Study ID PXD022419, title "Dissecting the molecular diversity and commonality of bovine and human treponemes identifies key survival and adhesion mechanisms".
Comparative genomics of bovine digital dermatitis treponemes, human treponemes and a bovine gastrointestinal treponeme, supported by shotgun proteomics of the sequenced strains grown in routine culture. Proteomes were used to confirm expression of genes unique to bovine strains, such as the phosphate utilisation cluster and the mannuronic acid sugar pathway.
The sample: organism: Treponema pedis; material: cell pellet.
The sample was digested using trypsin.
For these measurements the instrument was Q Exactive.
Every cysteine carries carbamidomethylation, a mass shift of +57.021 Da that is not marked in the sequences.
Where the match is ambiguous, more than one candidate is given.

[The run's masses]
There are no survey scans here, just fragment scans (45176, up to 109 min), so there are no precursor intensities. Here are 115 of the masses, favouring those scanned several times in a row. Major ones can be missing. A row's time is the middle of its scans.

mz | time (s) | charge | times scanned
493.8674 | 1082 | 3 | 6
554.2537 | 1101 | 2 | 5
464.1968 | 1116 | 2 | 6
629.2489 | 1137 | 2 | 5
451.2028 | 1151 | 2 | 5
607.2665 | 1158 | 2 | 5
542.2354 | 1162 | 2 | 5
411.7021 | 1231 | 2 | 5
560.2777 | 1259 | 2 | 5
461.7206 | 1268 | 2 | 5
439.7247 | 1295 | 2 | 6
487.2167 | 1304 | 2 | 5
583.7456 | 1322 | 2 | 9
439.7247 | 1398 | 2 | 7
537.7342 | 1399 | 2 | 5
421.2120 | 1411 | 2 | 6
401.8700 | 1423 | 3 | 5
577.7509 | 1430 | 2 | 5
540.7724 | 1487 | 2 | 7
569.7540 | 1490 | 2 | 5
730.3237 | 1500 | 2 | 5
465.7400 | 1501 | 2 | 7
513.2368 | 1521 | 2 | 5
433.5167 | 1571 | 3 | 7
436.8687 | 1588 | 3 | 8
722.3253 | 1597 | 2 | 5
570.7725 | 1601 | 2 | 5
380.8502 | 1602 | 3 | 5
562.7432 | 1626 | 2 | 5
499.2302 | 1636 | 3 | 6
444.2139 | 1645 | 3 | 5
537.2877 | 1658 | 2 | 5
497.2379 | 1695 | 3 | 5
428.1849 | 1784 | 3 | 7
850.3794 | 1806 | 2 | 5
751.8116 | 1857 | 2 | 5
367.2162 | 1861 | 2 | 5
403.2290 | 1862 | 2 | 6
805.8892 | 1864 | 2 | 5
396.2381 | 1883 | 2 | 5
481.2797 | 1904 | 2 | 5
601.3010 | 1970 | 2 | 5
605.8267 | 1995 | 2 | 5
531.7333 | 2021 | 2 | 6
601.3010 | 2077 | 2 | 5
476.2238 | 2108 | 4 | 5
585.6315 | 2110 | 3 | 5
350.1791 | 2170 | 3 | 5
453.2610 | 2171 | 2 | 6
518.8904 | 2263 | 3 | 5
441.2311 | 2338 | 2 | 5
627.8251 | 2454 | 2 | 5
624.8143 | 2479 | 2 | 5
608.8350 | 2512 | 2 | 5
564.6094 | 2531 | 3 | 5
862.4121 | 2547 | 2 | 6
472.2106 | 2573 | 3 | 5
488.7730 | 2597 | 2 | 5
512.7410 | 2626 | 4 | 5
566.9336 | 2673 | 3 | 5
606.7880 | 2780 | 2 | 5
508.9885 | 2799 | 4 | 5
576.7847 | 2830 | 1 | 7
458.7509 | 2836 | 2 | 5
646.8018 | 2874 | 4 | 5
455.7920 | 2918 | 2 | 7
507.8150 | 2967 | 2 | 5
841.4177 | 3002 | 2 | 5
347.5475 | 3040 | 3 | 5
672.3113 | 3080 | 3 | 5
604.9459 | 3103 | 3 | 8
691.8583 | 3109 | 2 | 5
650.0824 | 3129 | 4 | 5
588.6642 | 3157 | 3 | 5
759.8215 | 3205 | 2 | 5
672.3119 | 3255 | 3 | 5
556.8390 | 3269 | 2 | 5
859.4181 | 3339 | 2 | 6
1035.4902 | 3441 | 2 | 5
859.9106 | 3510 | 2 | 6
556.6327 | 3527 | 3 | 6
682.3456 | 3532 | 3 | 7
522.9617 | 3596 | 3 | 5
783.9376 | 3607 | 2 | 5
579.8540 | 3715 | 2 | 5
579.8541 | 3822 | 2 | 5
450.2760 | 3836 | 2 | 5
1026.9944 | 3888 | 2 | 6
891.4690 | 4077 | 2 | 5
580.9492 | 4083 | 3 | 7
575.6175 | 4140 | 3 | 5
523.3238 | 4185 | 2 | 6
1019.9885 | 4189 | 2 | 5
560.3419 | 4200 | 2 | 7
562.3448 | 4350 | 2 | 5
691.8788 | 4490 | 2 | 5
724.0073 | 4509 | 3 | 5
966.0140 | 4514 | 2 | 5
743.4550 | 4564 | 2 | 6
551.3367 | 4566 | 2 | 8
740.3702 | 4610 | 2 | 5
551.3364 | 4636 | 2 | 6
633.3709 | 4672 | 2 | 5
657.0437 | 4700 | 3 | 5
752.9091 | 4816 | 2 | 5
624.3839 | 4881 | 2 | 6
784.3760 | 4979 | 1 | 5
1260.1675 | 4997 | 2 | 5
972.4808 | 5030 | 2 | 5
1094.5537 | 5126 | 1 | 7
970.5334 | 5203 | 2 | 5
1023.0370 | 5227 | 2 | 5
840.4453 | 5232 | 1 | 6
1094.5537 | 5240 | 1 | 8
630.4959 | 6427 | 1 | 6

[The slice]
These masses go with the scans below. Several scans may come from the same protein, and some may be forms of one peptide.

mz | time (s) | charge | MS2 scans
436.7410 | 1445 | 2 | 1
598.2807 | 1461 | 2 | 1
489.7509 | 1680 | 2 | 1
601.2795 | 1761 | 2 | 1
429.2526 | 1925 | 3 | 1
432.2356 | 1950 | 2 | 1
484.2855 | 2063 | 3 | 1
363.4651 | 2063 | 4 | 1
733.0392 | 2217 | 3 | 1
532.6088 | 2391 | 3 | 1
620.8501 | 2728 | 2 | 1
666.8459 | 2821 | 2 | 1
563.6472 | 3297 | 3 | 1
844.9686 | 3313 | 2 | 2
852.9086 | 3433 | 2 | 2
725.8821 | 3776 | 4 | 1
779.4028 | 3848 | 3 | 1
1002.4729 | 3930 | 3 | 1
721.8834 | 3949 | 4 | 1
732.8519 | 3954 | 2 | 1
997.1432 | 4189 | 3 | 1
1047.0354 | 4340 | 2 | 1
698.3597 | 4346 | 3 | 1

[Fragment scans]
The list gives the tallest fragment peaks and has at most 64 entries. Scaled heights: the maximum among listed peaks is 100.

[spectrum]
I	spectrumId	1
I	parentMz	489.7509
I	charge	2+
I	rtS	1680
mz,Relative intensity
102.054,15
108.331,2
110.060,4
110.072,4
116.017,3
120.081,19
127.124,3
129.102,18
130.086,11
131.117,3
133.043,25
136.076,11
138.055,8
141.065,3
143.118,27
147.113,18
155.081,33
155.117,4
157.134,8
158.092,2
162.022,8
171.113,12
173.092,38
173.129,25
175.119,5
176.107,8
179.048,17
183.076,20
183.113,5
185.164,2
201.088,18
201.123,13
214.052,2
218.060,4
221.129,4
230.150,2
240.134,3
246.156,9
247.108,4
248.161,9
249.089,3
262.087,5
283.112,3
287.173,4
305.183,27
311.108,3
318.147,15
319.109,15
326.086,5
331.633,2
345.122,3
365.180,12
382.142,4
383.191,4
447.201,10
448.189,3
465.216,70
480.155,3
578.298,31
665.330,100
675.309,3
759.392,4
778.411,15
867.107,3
Interpretation: EALSICGTK
Est. probability: 0.99
Source protein: Flavin reductase like domain-containing protein (TPE_2582, S6A969, Treponema pedis)
Fragment assignments: 665.330 y6 | 465.216 y4 | 173.092 a2 | 578.298 y5 | 305.183 y3 | 133.043 immonium C(cam) | 173.129 internal LS-CO | 183.076 b2-H2O | 147.113 y1 | 129.102 y1-H2O | 201.088 b2 | 319.109 internal CGT | 778.411 y7 | 102.054 a1 | 201.123 internal LS | 130.086 y1-NH3 | 447.201 y4-H2O | 248.161 y2 | 183.113 internal LS-H2O | 383.191 b4-H2O | 218.060 internal CG | 287.173 y3-H2O | 448.189 y4-NH3 | 230.150 y2-H2O

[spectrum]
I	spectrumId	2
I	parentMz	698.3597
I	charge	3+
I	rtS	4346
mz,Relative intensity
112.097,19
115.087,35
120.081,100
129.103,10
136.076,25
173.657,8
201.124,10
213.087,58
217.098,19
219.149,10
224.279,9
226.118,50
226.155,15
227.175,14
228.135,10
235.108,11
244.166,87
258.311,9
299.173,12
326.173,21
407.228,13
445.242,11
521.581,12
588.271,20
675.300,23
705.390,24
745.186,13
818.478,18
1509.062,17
Interpretation: FDPDLFSDPQIIINAYPK
Est. probability: 0.90
Source protein: Flavin reductase like domain-containing protein (TPE_2582, S6A969, Treponema pedis)
Fragment assignments: 120.081 immonium F | 244.166 y2 | 213.087 internal DP | 226.118 internal PQ | 136.076 immonium Y | 705.390 y6 | 675.300 internal PDLFSD | 326.173 internal PDL | 588.271 b5 | 818.478 y7 | 226.155 y2-H2O | 227.175 internal II | 407.228 y3 | 299.173 internal INA | 235.108 a2 | 129.103 y1-H2O | 228.135 internal IN

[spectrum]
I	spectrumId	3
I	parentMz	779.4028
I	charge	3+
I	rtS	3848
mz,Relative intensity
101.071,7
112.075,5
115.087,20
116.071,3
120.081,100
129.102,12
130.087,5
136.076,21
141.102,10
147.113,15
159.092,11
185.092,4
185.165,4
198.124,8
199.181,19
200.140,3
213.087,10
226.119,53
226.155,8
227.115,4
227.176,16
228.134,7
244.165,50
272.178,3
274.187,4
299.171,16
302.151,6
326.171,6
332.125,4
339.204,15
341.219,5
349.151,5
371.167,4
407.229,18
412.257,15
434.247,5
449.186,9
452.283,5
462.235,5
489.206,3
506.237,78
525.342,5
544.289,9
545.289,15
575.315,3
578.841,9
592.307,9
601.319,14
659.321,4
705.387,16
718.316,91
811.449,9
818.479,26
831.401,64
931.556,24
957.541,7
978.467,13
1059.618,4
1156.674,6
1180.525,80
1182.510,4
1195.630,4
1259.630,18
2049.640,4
Compared with scan 2, the neutral mass is about 243.13 Da heavier. Shared peaks include that scan's y2, y3, y6 and y7. Moved by the same mass: scan 2's b5 to 831.401 (b7 here).
Interpretation: SRFDPDLFSDPQIIINAYPK
Est. probability: 0.99
Source protein: Flavin reductase like domain-containing protein (TPE_2582, S6A969, Treponema pedis)
Fragment assignments: 120.081 immonium F | 718.316 b6 | 1180.525 b10 | 506.237 b4 | 831.401 b7 | 226.119 internal PQ | 244.165 y2 | 818.479 y7 | 931.556 y8 | 136.076 immonium Y | 199.181 internal II-CO | 407.229 y3 | 227.176 internal II | 299.171 internal INA | 705.387 y6 | 412.257 internal IINA | 147.113 y1 | 339.204 internal PQI | 978.467 b8 | 129.102 y1-H2O | 213.087 internal DP | 592.307 y5 | 578.841 y10^2 | 226.155 y2-H2O | 198.124 internal PQ-CO | 228.134 internal IN | 101.071 immonium Q | 302.151 b5^2 | 1156.674 y10 | 326.171 internal PDL | 452.283 internal PQII | 349.151 internal NAY | 341.219 internal IIN | 462.235 internal INAY | 130.087 y1-NH3 | 1059.618 y9 | 227.115 b2-NH3 | 185.092 internal DP-CO | 200.140 internal IN-CO | 489.206 b4-NH3

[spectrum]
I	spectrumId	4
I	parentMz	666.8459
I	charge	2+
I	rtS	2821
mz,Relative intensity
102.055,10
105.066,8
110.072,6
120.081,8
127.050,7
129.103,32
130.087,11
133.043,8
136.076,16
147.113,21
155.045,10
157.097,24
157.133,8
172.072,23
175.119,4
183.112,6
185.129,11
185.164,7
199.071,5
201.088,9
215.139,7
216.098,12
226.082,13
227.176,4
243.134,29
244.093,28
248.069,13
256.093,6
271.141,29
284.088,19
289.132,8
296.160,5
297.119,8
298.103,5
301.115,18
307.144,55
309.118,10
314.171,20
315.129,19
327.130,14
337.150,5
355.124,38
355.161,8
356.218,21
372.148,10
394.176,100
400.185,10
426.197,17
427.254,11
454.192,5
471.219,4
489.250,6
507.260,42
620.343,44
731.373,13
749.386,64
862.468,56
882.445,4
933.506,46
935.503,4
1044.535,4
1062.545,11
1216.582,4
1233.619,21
Interpretation: VGNEAIELLSCK
Est. probability: 0.99
Source protein: TldD/PmbA (TPE_1904, S6A0U9, Treponema pedis)
Fragment assignments: 394.176 y3 | 749.386 y6 | 862.468 y7 | 307.144 y2 | 933.506 y8 | 620.343 y5 | 507.260 y4 | 129.103 a2 | 243.134 internal IE | 271.141 b3 | 244.093 internal NE | 157.097 b2 | 172.072 internal GN | 147.113 y1 | 356.218 internal IEL | 1233.619 y11 | 314.171 internal EAI | 315.129 internal NEA | 301.115 internal GNE | 248.069 internal SC | 731.373 y6-H2O | 226.082 internal NE-H2O | 216.098 internal NE-CO | 427.254 internal AIEL | 1062.545 y9 | 130.087 y1-NH3 | 185.129 internal AI | 102.055 immonium E | 400.185 b4 | 201.088 internal EA | 297.119 internal NEA-H2O | 289.132 y2-H2O | 133.043 immonium C(cam) | 157.133 internal AI-CO | 215.139 internal IE-CO | 489.250 y4-H2O | 296.160 internal EAI-H2O | 454.192 b5-NH3 | 227.176 internal LL | 471.219 b5 | 1044.535 y9-H2O | 1216.582 y11-NH3

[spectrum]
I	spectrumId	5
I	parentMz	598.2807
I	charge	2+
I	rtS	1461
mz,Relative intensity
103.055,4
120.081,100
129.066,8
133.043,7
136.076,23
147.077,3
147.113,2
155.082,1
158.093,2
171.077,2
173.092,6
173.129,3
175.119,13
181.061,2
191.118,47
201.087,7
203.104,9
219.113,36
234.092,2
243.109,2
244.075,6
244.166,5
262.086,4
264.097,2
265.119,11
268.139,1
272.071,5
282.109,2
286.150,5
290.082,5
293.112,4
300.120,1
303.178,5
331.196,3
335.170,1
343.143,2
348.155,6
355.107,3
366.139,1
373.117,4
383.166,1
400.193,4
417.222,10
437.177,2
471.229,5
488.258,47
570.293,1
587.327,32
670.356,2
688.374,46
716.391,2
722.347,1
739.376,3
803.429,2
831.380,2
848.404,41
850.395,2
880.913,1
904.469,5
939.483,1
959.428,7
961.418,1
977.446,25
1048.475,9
Interpretation: FAECTVANQR
Est. probability: 0.99
Source protein: TldD/PmbA (TPE_1904, S6A0U9, Treponema pedis)
Fragment assignments: 120.081 immonium F | 488.258 y4 | 191.118 a2 | 688.374 y6 | 848.404 y7 | 219.113 b2 | 587.327 y5 | 977.446 y8 | 175.119 y1 | 417.222 y3 | 1048.475 y9 | 201.087 internal AE | 133.043 immonium C(cam) | 959.428 y8-H2O | 348.155 b3 | 244.075 internal CT-H2O | 173.092 internal AE-CO | 286.150 y2-NH3 | 290.082 internal EC | 272.071 internal EC-H2O | 303.178 y2 | 471.229 y4-NH3 | 400.193 y3-NH3 | 262.086 internal CT | 831.380 y7-NH3 | 234.092 internal CT-CO | 243.109 internal NQ | 158.093 y1-NH3
Apparently also in the isolation window: YETSGGASLSPK/2 at m/z 598.80, with 147.113 y1 | 244.166 y2 | 293.112 b2 | 331.196 y3 | 716.391 y8 | 803.429 y9 | 904.469 y10

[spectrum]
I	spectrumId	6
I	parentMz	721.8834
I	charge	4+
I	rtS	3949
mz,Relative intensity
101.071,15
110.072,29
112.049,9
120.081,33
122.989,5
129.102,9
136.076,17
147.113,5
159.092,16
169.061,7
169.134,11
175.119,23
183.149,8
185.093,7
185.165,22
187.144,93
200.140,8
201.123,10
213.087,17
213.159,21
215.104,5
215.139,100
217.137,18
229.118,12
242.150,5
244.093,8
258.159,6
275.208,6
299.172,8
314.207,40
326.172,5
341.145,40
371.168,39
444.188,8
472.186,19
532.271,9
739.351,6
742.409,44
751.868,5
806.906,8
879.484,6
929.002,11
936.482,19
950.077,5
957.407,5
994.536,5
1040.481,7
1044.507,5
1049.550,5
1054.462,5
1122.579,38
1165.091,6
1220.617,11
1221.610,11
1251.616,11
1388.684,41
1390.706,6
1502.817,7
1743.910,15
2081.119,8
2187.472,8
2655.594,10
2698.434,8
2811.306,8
Interpretation: TLVLMPDQMILQIHESVGHPLEIDR
Est. probability: 0.90
Source protein: TldD/PmbA (TPE_1904, S6A0U9, Treponema pedis)
Fragment assignments: 215.139 b2 | 187.144 a2 | 742.409 y6 | 1388.684 y12 | 341.145 internal PDQ | 314.207 b3 | 1122.579 y10 | 110.072 immonium H | 175.119 y1 | 185.165 internal LV-CO | 213.159 internal LV | 472.186 internal MPDQ | 936.482 y8 | 213.087 internal PD | 101.071 immonium Q | 229.118 internal ID | 1251.616 y11 | 1220.617 y21-H2O^2 | 201.123 internal ID-CO | 532.271 y4 | 806.906 y14-NH3^2 | 244.093 internal DQ | 185.093 internal PD-CO | 879.484 y7 | 242.150 internal LQ | 994.536 b18-H2O^2 | 1049.550 y18-NH3^2

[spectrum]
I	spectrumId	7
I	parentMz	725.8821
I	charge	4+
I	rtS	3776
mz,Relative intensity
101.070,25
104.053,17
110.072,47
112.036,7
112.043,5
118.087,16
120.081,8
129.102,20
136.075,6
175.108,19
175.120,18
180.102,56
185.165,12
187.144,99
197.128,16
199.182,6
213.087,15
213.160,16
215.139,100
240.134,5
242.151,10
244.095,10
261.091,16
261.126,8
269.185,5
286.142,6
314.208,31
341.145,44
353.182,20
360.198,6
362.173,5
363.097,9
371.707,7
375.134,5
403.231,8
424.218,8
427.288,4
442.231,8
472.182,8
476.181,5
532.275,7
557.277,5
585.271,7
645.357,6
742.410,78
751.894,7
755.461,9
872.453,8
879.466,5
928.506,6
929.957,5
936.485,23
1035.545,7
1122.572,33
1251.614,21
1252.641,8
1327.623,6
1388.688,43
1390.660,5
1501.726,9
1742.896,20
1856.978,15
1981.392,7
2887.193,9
Relative to scan 6, this peptide measures about 15.99 Da heavier. The peaks in common include that scan's y1, y4, y6, y7, y8, y10, y11 and y12.
Interpretation: TLVLM(ox)PDQMILQIHESVGHPLEIDR
Est. probability: 0.50
Next best: TLVLMPDQM(ox)ILQIHESVGHPLEIDR [0.50]
Source protein: TldD/PmbA (TPE_1904, S6A0U9, Treponema pedis)
Fragment assignments under the best match: 215.139 b2 | 187.144 a2 | 742.410 y6 | 110.072 immonium H | 341.145 internal PDQ | 1388.688 y12 | 1122.572 y10 | 314.208 b3 | 101.070 immonium Q | 936.485 y8 | 1251.614 y11 | 1742.896 y15 | 175.120 y1 | 104.053 immonium M | 197.128 b2-H2O | 213.160 internal LV | 213.087 internal PD | 185.165 internal LV-CO | 242.151 internal LQ | 261.126 internal LM(ox) | 403.231 y3 | 472.182 internal PDQM | 1035.545 y9 | 532.275 y4 | 371.707 y6^2 | 585.271 internal PDQMI | 928.506 y16^2 | 645.357 y5 | 375.134 internal DQM | 879.466 y7 | 427.288 b4

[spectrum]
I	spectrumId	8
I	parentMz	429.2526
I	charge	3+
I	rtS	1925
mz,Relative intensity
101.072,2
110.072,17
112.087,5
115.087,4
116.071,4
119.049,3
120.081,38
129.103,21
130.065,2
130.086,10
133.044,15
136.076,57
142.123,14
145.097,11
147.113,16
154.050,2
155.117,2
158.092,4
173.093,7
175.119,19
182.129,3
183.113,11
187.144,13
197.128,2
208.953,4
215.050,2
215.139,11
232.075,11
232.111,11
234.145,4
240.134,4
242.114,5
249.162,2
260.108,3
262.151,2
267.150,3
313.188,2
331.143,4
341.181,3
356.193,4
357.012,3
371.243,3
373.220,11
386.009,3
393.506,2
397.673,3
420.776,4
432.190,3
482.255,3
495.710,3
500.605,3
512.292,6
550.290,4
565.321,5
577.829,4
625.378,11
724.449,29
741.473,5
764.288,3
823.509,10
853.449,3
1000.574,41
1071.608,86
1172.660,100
Interpretation: ITACVVIRPTR
Est. probability: 0.99
Source protein: Flavin reductase like domain-containing protein (TPE_2582, S6A969, Treponema pedis)
Fragment assignments: 1172.660 y10 | 1071.608 y9 | 1000.574 y8 | 724.449 y6-NH3 | 175.119 y1 | 133.044 immonium C(cam) | 187.144 a2 | 145.097 internal TA-CO | 373.220 y3 | 232.111 internal CV-CO | 232.075 internal AC | 625.378 y5-NH3 | 215.139 b2 | 823.509 y7-NH3 | 173.093 internal TA | 512.292 y4-NH3 | 741.473 y6 | 112.087 immonium R-NH3 | 356.193 y3-NH3 | 331.143 internal ACV | 420.776 y7^2 | 158.092 y1-NH3 | 577.829 y10-H2O^2 | 432.190 internal TACV | 260.108 internal CV | 371.243 y6^2 | 197.128 b2-H2O

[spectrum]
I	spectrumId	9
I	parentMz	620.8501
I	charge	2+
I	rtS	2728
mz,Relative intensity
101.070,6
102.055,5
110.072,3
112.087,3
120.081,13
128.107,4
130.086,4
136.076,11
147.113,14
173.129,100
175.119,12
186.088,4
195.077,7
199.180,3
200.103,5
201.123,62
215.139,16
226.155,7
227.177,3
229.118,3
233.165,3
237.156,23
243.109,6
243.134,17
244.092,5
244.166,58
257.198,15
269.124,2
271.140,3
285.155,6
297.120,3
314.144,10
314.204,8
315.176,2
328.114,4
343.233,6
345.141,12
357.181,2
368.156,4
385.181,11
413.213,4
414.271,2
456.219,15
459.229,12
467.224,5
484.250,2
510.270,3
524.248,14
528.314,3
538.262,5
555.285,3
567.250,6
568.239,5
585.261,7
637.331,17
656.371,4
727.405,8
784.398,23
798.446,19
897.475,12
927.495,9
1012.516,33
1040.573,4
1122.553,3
Interpretation: SLLEAAQNAVPK
Est. probability: 0.99
Source protein: TldD/PmbA (TPE_1904, S6A0U9, Treponema pedis)
Fragment assignments: 173.129 a2 | 201.123 b2 | 244.166 y2 | 798.446 y8 | 243.134 internal LE | 215.139 internal LE-CO | 147.113 y1 | 385.181 internal AAQN | 314.144 internal AQN | 927.495 y9 | 727.405 y7 | 314.204 b3 | 226.155 y2-H2O | 243.109 internal QN | 343.233 y3 | 285.155 internal NAV | 101.070 immonium Q | 200.103 internal AQ | 102.055 immonium E | 186.088 internal NA | 656.371 y6 | 413.213 internal QNAV | 1040.573 y10 | 130.086 y1-NH3 | 271.140 internal AAQ | 199.180 internal LL-CO | 528.314 y5 | 227.177 internal LL | 414.271 y4
Apparently also in the isolation window: TQDLFIGYER/2 at m/z 621.31, with 175.119 y1 | 345.141 b3 | 467.224 y3 | 524.248 y4 | 637.331 y5 | 784.398 y6

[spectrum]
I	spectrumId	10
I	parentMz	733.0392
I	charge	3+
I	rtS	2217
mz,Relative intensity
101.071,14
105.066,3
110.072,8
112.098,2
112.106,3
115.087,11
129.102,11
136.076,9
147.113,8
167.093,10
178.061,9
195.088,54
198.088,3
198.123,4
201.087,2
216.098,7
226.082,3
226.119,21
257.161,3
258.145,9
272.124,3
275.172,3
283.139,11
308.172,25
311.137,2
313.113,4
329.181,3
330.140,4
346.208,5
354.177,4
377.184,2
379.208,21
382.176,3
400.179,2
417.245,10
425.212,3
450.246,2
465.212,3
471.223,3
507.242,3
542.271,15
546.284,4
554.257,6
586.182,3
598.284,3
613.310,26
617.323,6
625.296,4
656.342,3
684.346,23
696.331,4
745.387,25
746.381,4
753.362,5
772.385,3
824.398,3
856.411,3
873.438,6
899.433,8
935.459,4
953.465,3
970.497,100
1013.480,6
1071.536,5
Interpretation: GHIAYAASQNLTPQGAAEAAQK
Est. probability: 0.99
Source protein: TldD/PmbA (TPE_1904, S6A0U9, Treponema pedis)
Fragment assignments: 970.497 y10 | 195.088 b2 | 613.310 b6 | 308.172 b3 | 745.387 y8 | 684.346 b7 | 379.208 b4 | 226.119 internal PQ | 542.271 b5 | 101.071 immonium Q | 129.102 y1-H2O | 283.139 internal PQG | 167.093 a2 | 417.245 y4 | 258.145 y2-NH3 | 136.076 immonium Y | 110.072 immonium H | 147.113 y1 | 899.433 b9 | 216.098 internal SQ | 873.438 y9 | 617.323 y6 | 1013.480 b10 | 554.257 internal PQGAAE | 346.208 y3 | 1071.536 y11 | 753.362 b8-H2O | 746.381 b15-H2O^2 | 330.140 internal SQN | 546.284 y5 | 354.177 internal PQGA | 198.123 internal PQ-CO | 329.181 y3-NH3 | 257.161 y2-H2O | 198.088 internal SQ-H2O | 507.242 b10^2 | 856.411 y9-NH3 | 272.124 internal AAE | 953.465 y10-NH3 | 425.212 internal PQGAA | 275.172 y2 | 377.184 b8-H2O^2 | 201.087 internal AE | 400.179 internal EAAQ

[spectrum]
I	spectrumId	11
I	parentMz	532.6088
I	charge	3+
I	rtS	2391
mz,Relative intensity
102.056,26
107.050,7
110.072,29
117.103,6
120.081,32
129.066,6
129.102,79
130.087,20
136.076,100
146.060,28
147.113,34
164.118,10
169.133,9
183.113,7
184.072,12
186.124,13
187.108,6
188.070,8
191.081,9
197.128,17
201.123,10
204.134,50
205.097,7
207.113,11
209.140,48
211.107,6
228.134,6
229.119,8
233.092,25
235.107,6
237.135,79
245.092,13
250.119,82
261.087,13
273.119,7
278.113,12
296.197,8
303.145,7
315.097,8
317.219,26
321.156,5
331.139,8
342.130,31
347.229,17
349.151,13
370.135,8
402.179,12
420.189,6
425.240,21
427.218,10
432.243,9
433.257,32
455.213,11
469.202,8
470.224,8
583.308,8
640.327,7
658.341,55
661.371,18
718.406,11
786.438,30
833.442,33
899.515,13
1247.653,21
Interpretation: NYAGGSFIKPEDIGK
Est. probability: 0.99
Source protein: TldD/PmbA (TPE_1904, S6A0U9, Treponema pedis)
Fragment assignments: 136.076 immonium Y | 250.119 a2 | 129.102 y1-H2O | 658.341 y6 | 204.134 y2 | 147.113 y1 | 120.081 immonium F | 342.130 internal PED | 786.438 y7 | 317.219 y3 | 102.056 immonium E | 1247.653 y12 | 130.087 y1-NH3 | 349.151 b3 | 186.124 y2-H2O | 899.515 y8 | 261.087 b2-NH3 | 278.113 b2 | 455.213 internal PEDI | 207.113 internal YA-CO | 201.123 internal DI-CO | 432.243 y4 | 470.224 internal KPED | 229.119 internal DI | 331.139 b3-H2O | 273.119 internal AGGS | 640.327 y6-H2O | 129.066 internal AG | 187.108 y2-NH3 | 235.107 internal YA | 321.156 a3
Apparently also in the isolation window: HVPVVEVNGNTVTVK/3 at m/z 531.30, with 237.135 b2 | 347.229 y3 | 433.257 b4 | 661.371 b6 | 718.406 y7

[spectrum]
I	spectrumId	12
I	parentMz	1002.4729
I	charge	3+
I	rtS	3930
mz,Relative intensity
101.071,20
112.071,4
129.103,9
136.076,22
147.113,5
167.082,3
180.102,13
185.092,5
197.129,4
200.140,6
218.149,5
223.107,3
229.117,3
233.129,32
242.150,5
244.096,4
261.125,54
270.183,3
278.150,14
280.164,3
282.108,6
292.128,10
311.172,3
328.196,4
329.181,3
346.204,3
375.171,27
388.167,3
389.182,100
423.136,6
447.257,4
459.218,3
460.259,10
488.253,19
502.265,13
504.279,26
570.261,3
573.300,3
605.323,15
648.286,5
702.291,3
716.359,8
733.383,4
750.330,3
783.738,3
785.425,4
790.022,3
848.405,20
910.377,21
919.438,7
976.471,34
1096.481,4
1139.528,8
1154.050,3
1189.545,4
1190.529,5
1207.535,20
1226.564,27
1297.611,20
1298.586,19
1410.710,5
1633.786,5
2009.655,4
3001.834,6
Interpretation: LM(ox)NICFDPSIPYQIASYGADQTGTQAK
Est. probability: 0.99
Source protein: TldD/PmbA (TPE_1904, S6A0U9, Treponema pedis)
Fragment assignments: 389.182 internal PYQ | 261.125 b2 | 976.471 y10 | 233.129 a2 | 375.171 b3 | 1226.564 y12 | 504.279 y5 | 136.076 immonium Y | 910.377 b7 | 1297.611 y13 | 848.405 y8 | 1207.535 b10 | 101.071 immonium Q | 488.253 b4 | 605.323 y6 | 502.265 internal IPYQ | 292.128 internal YQ | 460.259 a4 | 129.103 y1-H2O | 1139.528 y11 | 716.359 y7-NH3 | 919.438 y9 | 423.136 internal CFD | 200.140 y2-H2O | 1190.529 b10-NH3 | 218.149 y2 | 147.113 y1 | 1410.710 y14 | 648.286 b5 | 185.092 internal PS | 242.150 internal QI | 447.257 y4 | 1189.545 b10-H2O | 328.196 y3-H2O | 733.383 y7 | 197.129 b2-CH4SO | 167.082 internal PS-H2O | 570.261 y11^2 | 311.172 b3-CH4SO | 329.181 y3-NH3 | 346.204 y3 | 388.167 internal NIC | 573.300 internal PYQIA

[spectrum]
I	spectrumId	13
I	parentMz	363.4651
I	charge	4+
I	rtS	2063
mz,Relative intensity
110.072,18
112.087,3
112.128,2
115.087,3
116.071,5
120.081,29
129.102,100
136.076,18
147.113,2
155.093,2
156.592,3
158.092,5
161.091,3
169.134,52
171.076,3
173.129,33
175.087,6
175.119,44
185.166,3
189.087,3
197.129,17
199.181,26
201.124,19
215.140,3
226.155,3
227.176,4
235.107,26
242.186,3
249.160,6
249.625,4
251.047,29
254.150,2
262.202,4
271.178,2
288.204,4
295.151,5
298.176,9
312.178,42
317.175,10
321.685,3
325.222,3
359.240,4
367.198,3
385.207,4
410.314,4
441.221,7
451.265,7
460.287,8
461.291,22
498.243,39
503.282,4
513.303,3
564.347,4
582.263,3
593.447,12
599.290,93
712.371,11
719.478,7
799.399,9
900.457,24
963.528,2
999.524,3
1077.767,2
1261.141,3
Interpretation: LIKPVTSITGEHR
Est. probability: 0.99
Source protein: Flavin reductase like domain-containing protein (TPE_2582, S6A969, Treponema pedis)
Fragment assignments: 599.290 y5 | 169.134 b3-H2O^2 | 175.119 y1 | 312.178 y2 | 498.243 y4 | 173.129 internal VT-CO | 199.181 a2 | 900.457 y8 | 201.124 internal VT | 110.072 immonium H | 197.129 internal PV | 712.371 y6 | 298.176 internal PVT | 799.399 y7 | 441.221 y3 | 295.151 y2-NH3 | 158.092 y1-NH3 | 227.176 b2 | 385.207 internal PVTS | 249.625 y4^2 | 171.076 internal TS-H2O | 242.186 internal IK | 112.087 immonium R-NH3 | 156.592 y2^2 | 226.155 internal KP | 582.263 y5-NH3 | 215.140 internal IT | 189.087 internal TS | 999.524 y9 | 325.222 internal KPV | 161.091 internal TS-CO

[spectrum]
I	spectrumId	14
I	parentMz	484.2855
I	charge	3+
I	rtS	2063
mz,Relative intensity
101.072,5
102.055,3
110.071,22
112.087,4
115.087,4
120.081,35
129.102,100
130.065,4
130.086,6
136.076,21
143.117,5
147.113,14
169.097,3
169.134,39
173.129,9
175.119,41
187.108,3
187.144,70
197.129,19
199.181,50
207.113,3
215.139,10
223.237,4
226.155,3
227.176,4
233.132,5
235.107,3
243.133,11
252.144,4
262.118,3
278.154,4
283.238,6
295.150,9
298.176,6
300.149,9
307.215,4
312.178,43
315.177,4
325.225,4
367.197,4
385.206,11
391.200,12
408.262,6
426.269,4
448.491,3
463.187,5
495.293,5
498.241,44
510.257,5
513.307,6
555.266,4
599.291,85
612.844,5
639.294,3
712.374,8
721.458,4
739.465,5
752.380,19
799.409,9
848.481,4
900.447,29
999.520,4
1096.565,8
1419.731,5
Same neutral mass as scan 13, at another charge and at about the same time. The peaks in common include scan 13's y1, y2, y4, y5, y6, y7, y8 and y9.
Interpretation: LIKPVTSITGEHR
Est. probability: 0.99
Source protein: Flavin reductase like domain-containing protein (TPE_2582, S6A969, Treponema pedis)
Fragment assignments: 599.291 y5 | 187.144 internal IT-CO | 199.181 a2 | 498.241 y4 | 312.178 y2 | 175.119 y1 | 169.134 b3-H2O^2 | 900.447 y8 | 110.071 immonium H | 197.129 internal PV | 391.200 y7-H2O^2 | 385.206 internal PVTS | 215.139 internal IT | 799.409 y7 | 300.149 y5^2 | 295.150 y2-NH3 | 1096.565 y10 | 712.374 y6 | 298.176 internal PVT | 739.465 b7 | 612.844 y11^2 | 325.225 internal KPV | 999.520 y9 | 426.269 internal KPVT | 112.087 immonium R-NH3 | 227.176 b2 | 721.458 b7-H2O | 226.155 internal KP | 102.055 immonium E

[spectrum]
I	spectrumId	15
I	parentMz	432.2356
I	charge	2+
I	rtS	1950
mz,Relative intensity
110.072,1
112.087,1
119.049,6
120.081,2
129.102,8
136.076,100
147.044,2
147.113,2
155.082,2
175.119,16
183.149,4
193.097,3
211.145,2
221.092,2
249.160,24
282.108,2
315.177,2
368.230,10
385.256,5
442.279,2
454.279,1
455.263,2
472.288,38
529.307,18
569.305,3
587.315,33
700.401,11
Interpretation: (ac)-VSYSPLR
Est. probability: 0.95
Source protein: Uncharacterized protein (FUT82_08780, A0AAE6IUD1, Treponema phagedenis)
Fragment assignments: 136.076 immonium Y | 472.288 y4 | 175.119 y1 | 368.230 y3-NH3 | 385.256 y3 | 183.149 internal PL-CO | 211.145 internal PL | 455.263 y4-NH3 | 112.087 immonium R-NH3 | 454.279 y4-H2O

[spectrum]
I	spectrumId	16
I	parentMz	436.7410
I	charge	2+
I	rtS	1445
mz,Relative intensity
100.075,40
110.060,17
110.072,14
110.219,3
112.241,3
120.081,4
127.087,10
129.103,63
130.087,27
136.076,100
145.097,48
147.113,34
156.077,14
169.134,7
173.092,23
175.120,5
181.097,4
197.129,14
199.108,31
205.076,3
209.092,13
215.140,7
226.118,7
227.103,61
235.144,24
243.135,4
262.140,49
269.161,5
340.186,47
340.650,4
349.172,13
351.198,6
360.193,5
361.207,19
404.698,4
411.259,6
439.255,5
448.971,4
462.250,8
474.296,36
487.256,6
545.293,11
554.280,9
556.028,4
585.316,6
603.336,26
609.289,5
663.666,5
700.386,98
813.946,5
Interpretation: ATPELVDK
Est. probability: 0.99
Source protein: Flavin reductase like domain-containing protein (TPE_2582, S6A969, Treponema pedis)
Fragment assignments: 700.386 y6 | 129.103 y1-H2O | 262.140 y2 | 145.097 a2 | 340.186 internal PEL | 474.296 y4 | 147.113 y1 | 130.087 y1-NH3 | 603.336 y5 | 173.092 b2 | 361.207 y3 | 554.280 internal PELVD | 585.316 y5-H2O | 439.255 internal PELV

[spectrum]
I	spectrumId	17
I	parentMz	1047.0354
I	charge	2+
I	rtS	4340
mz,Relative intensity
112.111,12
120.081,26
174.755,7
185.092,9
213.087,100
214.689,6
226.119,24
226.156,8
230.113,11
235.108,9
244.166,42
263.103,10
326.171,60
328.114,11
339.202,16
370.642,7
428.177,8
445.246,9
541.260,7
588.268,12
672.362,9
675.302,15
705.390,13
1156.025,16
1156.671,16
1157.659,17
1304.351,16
The same neutral mass as scan 2, in a different charge state and at about the same time. The peaks in common include that scan's b5, y2 and y6.
Interpretation: FDPDLFSDPQIIINAYPK
Est. probability: 0.90
Source protein: Flavin reductase like domain-containing protein (TPE_2582, S6A969, Treponema pedis)
Fragment assignments: 326.171 internal PDL | 244.166 y2 | 120.081 immonium F | 339.202 internal PQI | 1156.671 y10 | 675.302 internal PDLFSD | 705.390 y6 | 588.268 b5 | 328.114 internal DPD | 263.103 b2 | 235.108 a2 | 226.156 y2-H2O | 428.177 internal SDPQ

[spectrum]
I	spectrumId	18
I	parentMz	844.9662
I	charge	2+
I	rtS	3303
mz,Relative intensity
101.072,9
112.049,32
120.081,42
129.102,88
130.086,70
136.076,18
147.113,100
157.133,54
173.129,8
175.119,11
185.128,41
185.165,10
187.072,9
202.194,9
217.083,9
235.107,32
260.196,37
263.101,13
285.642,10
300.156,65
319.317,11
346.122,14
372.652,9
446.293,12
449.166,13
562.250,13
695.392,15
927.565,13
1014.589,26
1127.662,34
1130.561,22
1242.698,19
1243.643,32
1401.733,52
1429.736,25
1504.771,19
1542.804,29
Interpretation: IADFDLSIRPDSVLK
Est. probability: 0.99
Source protein: TldD/PmbA (TPE_1904, S6A0U9, Treponema pedis)
Fragment assignments: 147.113 y1 | 129.102 y1-H2O | 130.086 y1-NH3 | 300.156 b3 | 157.133 a2 | 1401.733 a13 | 120.081 immonium F | 185.128 b2 | 260.196 y2 | 1127.662 y10 | 1243.643 b11 | 235.107 internal DF-CO | 1542.804 b14 | 1014.589 y9 | 1429.736 b13 | 1242.698 y11 | 1504.771 y13 | 695.392 y12^2 | 263.101 internal DF | 449.166 internal ADFD | 927.565 y8 | 562.250 b5 | 446.293 y4 | 187.072 internal AD

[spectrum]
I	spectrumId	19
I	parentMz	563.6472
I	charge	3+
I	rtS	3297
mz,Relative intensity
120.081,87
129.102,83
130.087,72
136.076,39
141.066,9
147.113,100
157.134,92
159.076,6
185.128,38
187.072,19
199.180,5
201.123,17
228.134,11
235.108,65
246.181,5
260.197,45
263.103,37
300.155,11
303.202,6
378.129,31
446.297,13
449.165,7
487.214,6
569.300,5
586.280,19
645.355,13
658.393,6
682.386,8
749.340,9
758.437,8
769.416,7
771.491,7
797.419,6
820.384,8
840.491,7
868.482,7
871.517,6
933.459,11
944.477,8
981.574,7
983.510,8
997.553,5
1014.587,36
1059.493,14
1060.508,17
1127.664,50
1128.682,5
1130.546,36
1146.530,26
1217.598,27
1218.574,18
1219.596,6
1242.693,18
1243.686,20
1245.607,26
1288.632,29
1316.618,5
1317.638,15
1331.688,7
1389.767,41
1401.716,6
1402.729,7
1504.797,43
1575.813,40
Same neutral mass as scan 18, at another charge and at about the same time. The peaks in common include scan 18's b3, y1, y2, y4, y9, y10, y11 and y13.
Interpretation: IADFDLSIRPDSVLK
Est. probability: 0.99
Source protein: TldD/PmbA (TPE_1904, S6A0U9, Treponema pedis)
Fragment assignments: 147.113 y1 | 157.134 a2 | 120.081 immonium F | 129.102 y1-H2O | 130.087 y1-NH3 | 235.108 internal DF-CO | 1127.664 y10 | 260.197 y2 | 1504.797 y13 | 1389.767 y12 | 1575.813 y14 | 185.128 b2 | 263.103 internal DF | 1014.587 y9 | 378.129 internal DFD | 187.072 internal AD | 1242.693 y11 | 201.123 internal LS | 446.297 y4 | 300.155 b3 | 449.165 internal ADFD | 159.076 internal AD-CO | 997.553 y9-NH3
Apparently also in the isolation window: KGEGDVYALINLDGVK/3 at m/z 564.31, with 246.181 y2 | 303.202 y3 | 487.214 b5 | 586.280 b6 | 645.355 y6 | 749.340 b7 | 758.437 y7 | 820.384 b8 | 871.517 y8 | 933.459 b9

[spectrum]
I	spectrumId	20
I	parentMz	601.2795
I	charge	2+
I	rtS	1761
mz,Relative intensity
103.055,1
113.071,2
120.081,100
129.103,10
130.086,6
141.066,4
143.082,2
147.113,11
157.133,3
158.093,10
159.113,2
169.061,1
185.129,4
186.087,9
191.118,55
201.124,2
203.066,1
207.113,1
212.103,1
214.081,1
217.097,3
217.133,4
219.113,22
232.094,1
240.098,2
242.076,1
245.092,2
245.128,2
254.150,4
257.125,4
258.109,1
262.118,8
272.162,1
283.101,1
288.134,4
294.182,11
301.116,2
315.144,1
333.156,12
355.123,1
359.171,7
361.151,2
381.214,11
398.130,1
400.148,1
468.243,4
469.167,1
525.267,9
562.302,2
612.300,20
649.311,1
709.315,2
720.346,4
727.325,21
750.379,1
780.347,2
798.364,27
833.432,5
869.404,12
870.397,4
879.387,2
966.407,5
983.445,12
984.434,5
Interpretation: AFNAADSGSSFK
Est. probability: 0.99
Source protein: TldD/PmbA (TPE_1904, S6A0U9, Treponema pedis)
Fragment assignments: 120.081 immonium F | 191.118 a2 | 798.364 y8 | 219.113 b2 | 727.325 y7 | 612.300 y6 | 983.445 y10 | 869.404 y9 | 333.156 b3 | 381.214 y3 | 147.113 y1 | 294.182 y2 | 129.103 y1-H2O | 158.093 internal NA-CO | 186.087 internal NA | 525.267 y5 | 262.118 internal FN | 130.086 y1-NH3 | 468.243 y4 | 257.125 internal NAA | 709.315 y7-H2O | 780.347 y8-H2O | 143.082 internal AA | 214.081 internal SGS-H2O | 315.144 b3-H2O | 203.066 internal DS | 258.109 internal AAD | 232.094 internal SGS

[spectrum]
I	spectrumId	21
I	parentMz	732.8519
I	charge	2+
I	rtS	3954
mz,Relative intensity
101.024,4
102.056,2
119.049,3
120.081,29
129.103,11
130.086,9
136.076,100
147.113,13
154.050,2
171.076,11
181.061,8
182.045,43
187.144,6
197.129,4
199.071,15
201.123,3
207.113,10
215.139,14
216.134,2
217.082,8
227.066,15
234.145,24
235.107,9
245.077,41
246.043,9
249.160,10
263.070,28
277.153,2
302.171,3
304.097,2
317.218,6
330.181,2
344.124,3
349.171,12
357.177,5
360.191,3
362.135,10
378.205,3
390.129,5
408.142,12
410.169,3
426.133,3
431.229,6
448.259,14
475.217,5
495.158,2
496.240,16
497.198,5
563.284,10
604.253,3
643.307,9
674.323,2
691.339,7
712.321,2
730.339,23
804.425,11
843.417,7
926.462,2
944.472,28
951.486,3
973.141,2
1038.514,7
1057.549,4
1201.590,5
Interpretation: EDYITLSFFDSK
Est. probability: 0.99
Source protein: Flavin reductase like domain-containing protein (TPE_2582, S6A969, Treponema pedis)
Fragment assignments: 136.076 immonium Y | 245.077 b2 | 120.081 immonium F | 944.472 y8 | 234.145 y2 | 730.339 y6 | 496.240 y4 | 227.066 b2-H2O | 215.139 internal IT | 147.113 y1 | 349.171 y3 | 408.142 b3 | 129.103 y1-H2O | 249.160 internal YI-CO | 207.113 internal SF-CO | 643.307 y5 | 235.107 internal SF | 130.086 y1-NH3 | 217.082 a2 | 843.417 y7 | 187.144 internal IT-CO | 390.129 b3-H2O | 197.129 internal IT-H2O | 1057.549 y9 | 410.169 internal FFD | 378.205 internal YIT | 201.123 internal LS | 302.171 internal TLS | 360.191 internal YIT-H2O | 102.056 a1 | 277.153 internal YI | 926.462 y8-H2O | 712.321 y6-H2O | 216.134 y2-H2O
Apparently also in the isolation window: DM(ox)YSFLQDMGLK/2 at m/z 732.33, with 263.070 b2 | 317.218 y3 | 426.133 b3 | 448.259 y4 | 563.284 y5 | 804.425 y7 | 1201.590 y10

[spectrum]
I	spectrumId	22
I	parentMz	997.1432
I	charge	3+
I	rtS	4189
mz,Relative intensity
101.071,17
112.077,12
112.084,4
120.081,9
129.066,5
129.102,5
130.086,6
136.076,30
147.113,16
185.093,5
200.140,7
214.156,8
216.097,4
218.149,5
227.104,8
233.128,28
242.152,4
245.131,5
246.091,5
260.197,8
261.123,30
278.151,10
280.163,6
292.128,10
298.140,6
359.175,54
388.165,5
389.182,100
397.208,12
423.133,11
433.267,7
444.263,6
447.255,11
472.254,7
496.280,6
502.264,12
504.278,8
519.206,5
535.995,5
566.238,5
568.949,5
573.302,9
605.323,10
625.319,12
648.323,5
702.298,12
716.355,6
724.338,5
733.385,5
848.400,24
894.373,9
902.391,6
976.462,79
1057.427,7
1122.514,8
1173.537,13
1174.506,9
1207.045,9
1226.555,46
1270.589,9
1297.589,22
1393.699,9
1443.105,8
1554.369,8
Against scan 12, the neutral mass is about 15.99 Da lighter. Shared peaks include scan 12's y4, y5, y6, y7, y8, y10, y12 and y13. Moved by the same mass: that scan's b2 to 245.131, b3 to 359.175, b4 to 472.254, b7 to 894.373.
Interpretation: LMNICFDPSIPYQIASYGADQTGTQAK
Est. probability: 0.99
Source protein: TldD/PmbA (TPE_1904, S6A0U9, Treponema pedis)
Fragment assignments: 389.182 internal PYQ | 976.462 y10 | 359.175 b3 | 1226.555 y12 | 136.076 immonium Y | 261.123 internal PY | 233.128 internal PY-CO | 848.400 y8 | 1297.589 y13 | 101.071 immonium Q | 147.113 y1 | 1173.537 b10-H2O | 502.264 internal IPYQ | 423.133 internal CFD | 447.255 y4 | 292.128 internal YQ | 605.323 y6 | 894.373 b7 | 573.302 internal PYQIA | 1270.589 b11-H2O | 1174.506 b10-NH3 | 120.081 immonium F | 504.278 y5 | 1122.514 y11-NH3 | 214.156 internal QI-CO | 200.140 y2-H2O | 472.254 b4 | 716.355 y7-NH3 | 130.086 y1-NH3 | 444.263 a4 | 129.066 internal GA | 519.206 internal MNIC | 733.385 y7 | 246.091 internal MN | 245.131 b2 | 185.093 internal PS | 129.102 y1-H2O | 388.165 internal NIC | 218.149 y2 | 242.152 internal QI

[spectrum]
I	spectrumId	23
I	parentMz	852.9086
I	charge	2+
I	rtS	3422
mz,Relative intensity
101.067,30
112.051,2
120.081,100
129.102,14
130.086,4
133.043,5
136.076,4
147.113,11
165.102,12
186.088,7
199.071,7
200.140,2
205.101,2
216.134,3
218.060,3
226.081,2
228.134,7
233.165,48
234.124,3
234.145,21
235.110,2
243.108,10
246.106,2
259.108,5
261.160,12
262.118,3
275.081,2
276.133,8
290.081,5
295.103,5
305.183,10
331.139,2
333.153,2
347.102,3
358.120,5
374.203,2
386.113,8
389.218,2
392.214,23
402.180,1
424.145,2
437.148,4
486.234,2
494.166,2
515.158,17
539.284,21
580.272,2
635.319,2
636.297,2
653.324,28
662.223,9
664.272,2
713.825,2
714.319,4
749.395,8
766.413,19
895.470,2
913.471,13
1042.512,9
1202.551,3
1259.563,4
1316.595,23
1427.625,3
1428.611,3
Interpretation: LFQGGCEFLNFSASK
Est. probability: 0.99
Source protein: TldD/PmbA (TPE_1904, S6A0U9, Treponema pedis)
Fragment assignments: 120.081 immonium F | 233.165 a2 | 653.324 y6 | 1316.595 y12 | 392.214 y4 | 234.145 y2 | 539.284 y5 | 766.413 y7 | 129.102 y1-H2O | 913.471 y8 | 261.160 b2 | 147.113 y1 | 243.108 internal QGG | 305.183 y3 | 1042.512 y9 | 276.133 internal FQ | 228.134 internal LN | 186.088 internal QG | 133.043 immonium C(cam) | 290.081 internal CE | 130.086 y1-NH3 | 437.148 internal CEF | 1259.563 y11 | 714.319 y13-NH3^2 | 218.060 internal GC | 216.134 y2-H2O | 347.102 internal GCE | 234.124 internal NF-CO | 1427.625 y13-NH3 | 262.118 internal NF | 1202.551 y10 | 275.081 internal GGC | 374.203 y4-H2O | 333.153 internal FQG | 636.297 y6-NH3 | 635.319 y6-H2O | 235.110 internal FS | 713.825 y13-H2O^2 | 486.234 b5-NH3 | 389.218 b3 | 895.470 y8-H2O | 200.140 internal LN-CO | 246.106 internal SAS

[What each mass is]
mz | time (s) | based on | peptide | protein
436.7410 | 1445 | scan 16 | ATPELVDK | Flavin reductase like domain-containing protein (S6A969)
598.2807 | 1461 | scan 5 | FAECTVANQR | TldD/PmbA (S6A0U9)
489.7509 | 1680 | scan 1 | EALSICGTK | Flavin reductase like domain-containing protein (S6A969)
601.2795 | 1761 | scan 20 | AFNAADSGSSFK | TldD/PmbA (S6A0U9)
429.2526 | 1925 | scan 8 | ITACVVIRPTR | Flavin reductase like domain-containing protein (S6A969)
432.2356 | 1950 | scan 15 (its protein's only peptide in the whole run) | (ac)-VSYSPLR | Uncharacterized protein (A0AAE6IUD1) (rests on one peptide)
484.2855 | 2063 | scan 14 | LIKPVTSITGEHR | Flavin reductase like domain-containing protein (S6A969)
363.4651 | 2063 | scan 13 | LIKPVTSITGEHR | Flavin reductase like domain-containing protein (S6A969)
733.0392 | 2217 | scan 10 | GHIAYAASQNLTPQGAAEAAQK | TldD/PmbA (S6A0U9)
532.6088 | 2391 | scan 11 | NYAGGSFIKPEDIGK | TldD/PmbA (S6A0U9)
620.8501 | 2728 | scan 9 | SLLEAAQNAVPK | TldD/PmbA (S6A0U9)
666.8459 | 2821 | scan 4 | VGNEAIELLSCK | TldD/PmbA (S6A0U9)
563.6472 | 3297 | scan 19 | IADFDLSIRPDSVLK | TldD/PmbA (S6A0U9)
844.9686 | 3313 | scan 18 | IADFDLSIRPDSVLK | TldD/PmbA (S6A0U9)
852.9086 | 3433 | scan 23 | LFQGGCEFLNFSASK | TldD/PmbA (S6A0U9)
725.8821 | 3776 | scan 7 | TLVLM(ox)PDQMILQIHESVGHPLEIDR (site uncertain) | TldD/PmbA (S6A0U9)
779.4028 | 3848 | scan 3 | SRFDPDLFSDPQIIINAYPK | Flavin reductase like domain-containing protein (S6A969)
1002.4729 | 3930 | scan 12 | LM(ox)NICFDPSIPYQIASYGADQTGTQAK | TldD/PmbA (S6A0U9)
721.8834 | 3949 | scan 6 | TLVLMPDQMILQIHESVGHPLEIDR | TldD/PmbA (S6A0U9)
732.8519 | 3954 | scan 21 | EDYITLSFFDSK | Flavin reductase like domain-containing protein (S6A969)
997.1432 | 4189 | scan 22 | LMNICFDPSIPYQIASYGADQTGTQAK | TldD/PmbA (S6A0U9)
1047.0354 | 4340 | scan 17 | FDPDLFSDPQIIINAYPK | Flavin reductase like domain-containing protein (S6A969)
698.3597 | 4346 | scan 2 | FDPDLFSDPQIIINAYPK | Flavin reductase like domain-containing protein (S6A969)

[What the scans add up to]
- Scans 1, 2, 3, 8, 13, 14, 16, 17 and 21: 7 peptides of Flavin reductase like domain-containing protein (TPE_2582, S6A969, Treponema pedis). These scans cover residues 9-29, 62-72, 81-92, 98-106 and 146-165 of its 183 residues.
- Scans 4, 5, 6, 7, 9, 10, 11, 12, 18, 19, 20, 22 and 23: 10 peptides of TldD/PmbA (TPE_1904, S6A0U9, Treponema pedis). These scans cover residues 11-22, 64-112, 201-215, 221-232, 240-264, 271-285, 292-318 and 348-357 of its 491 residues.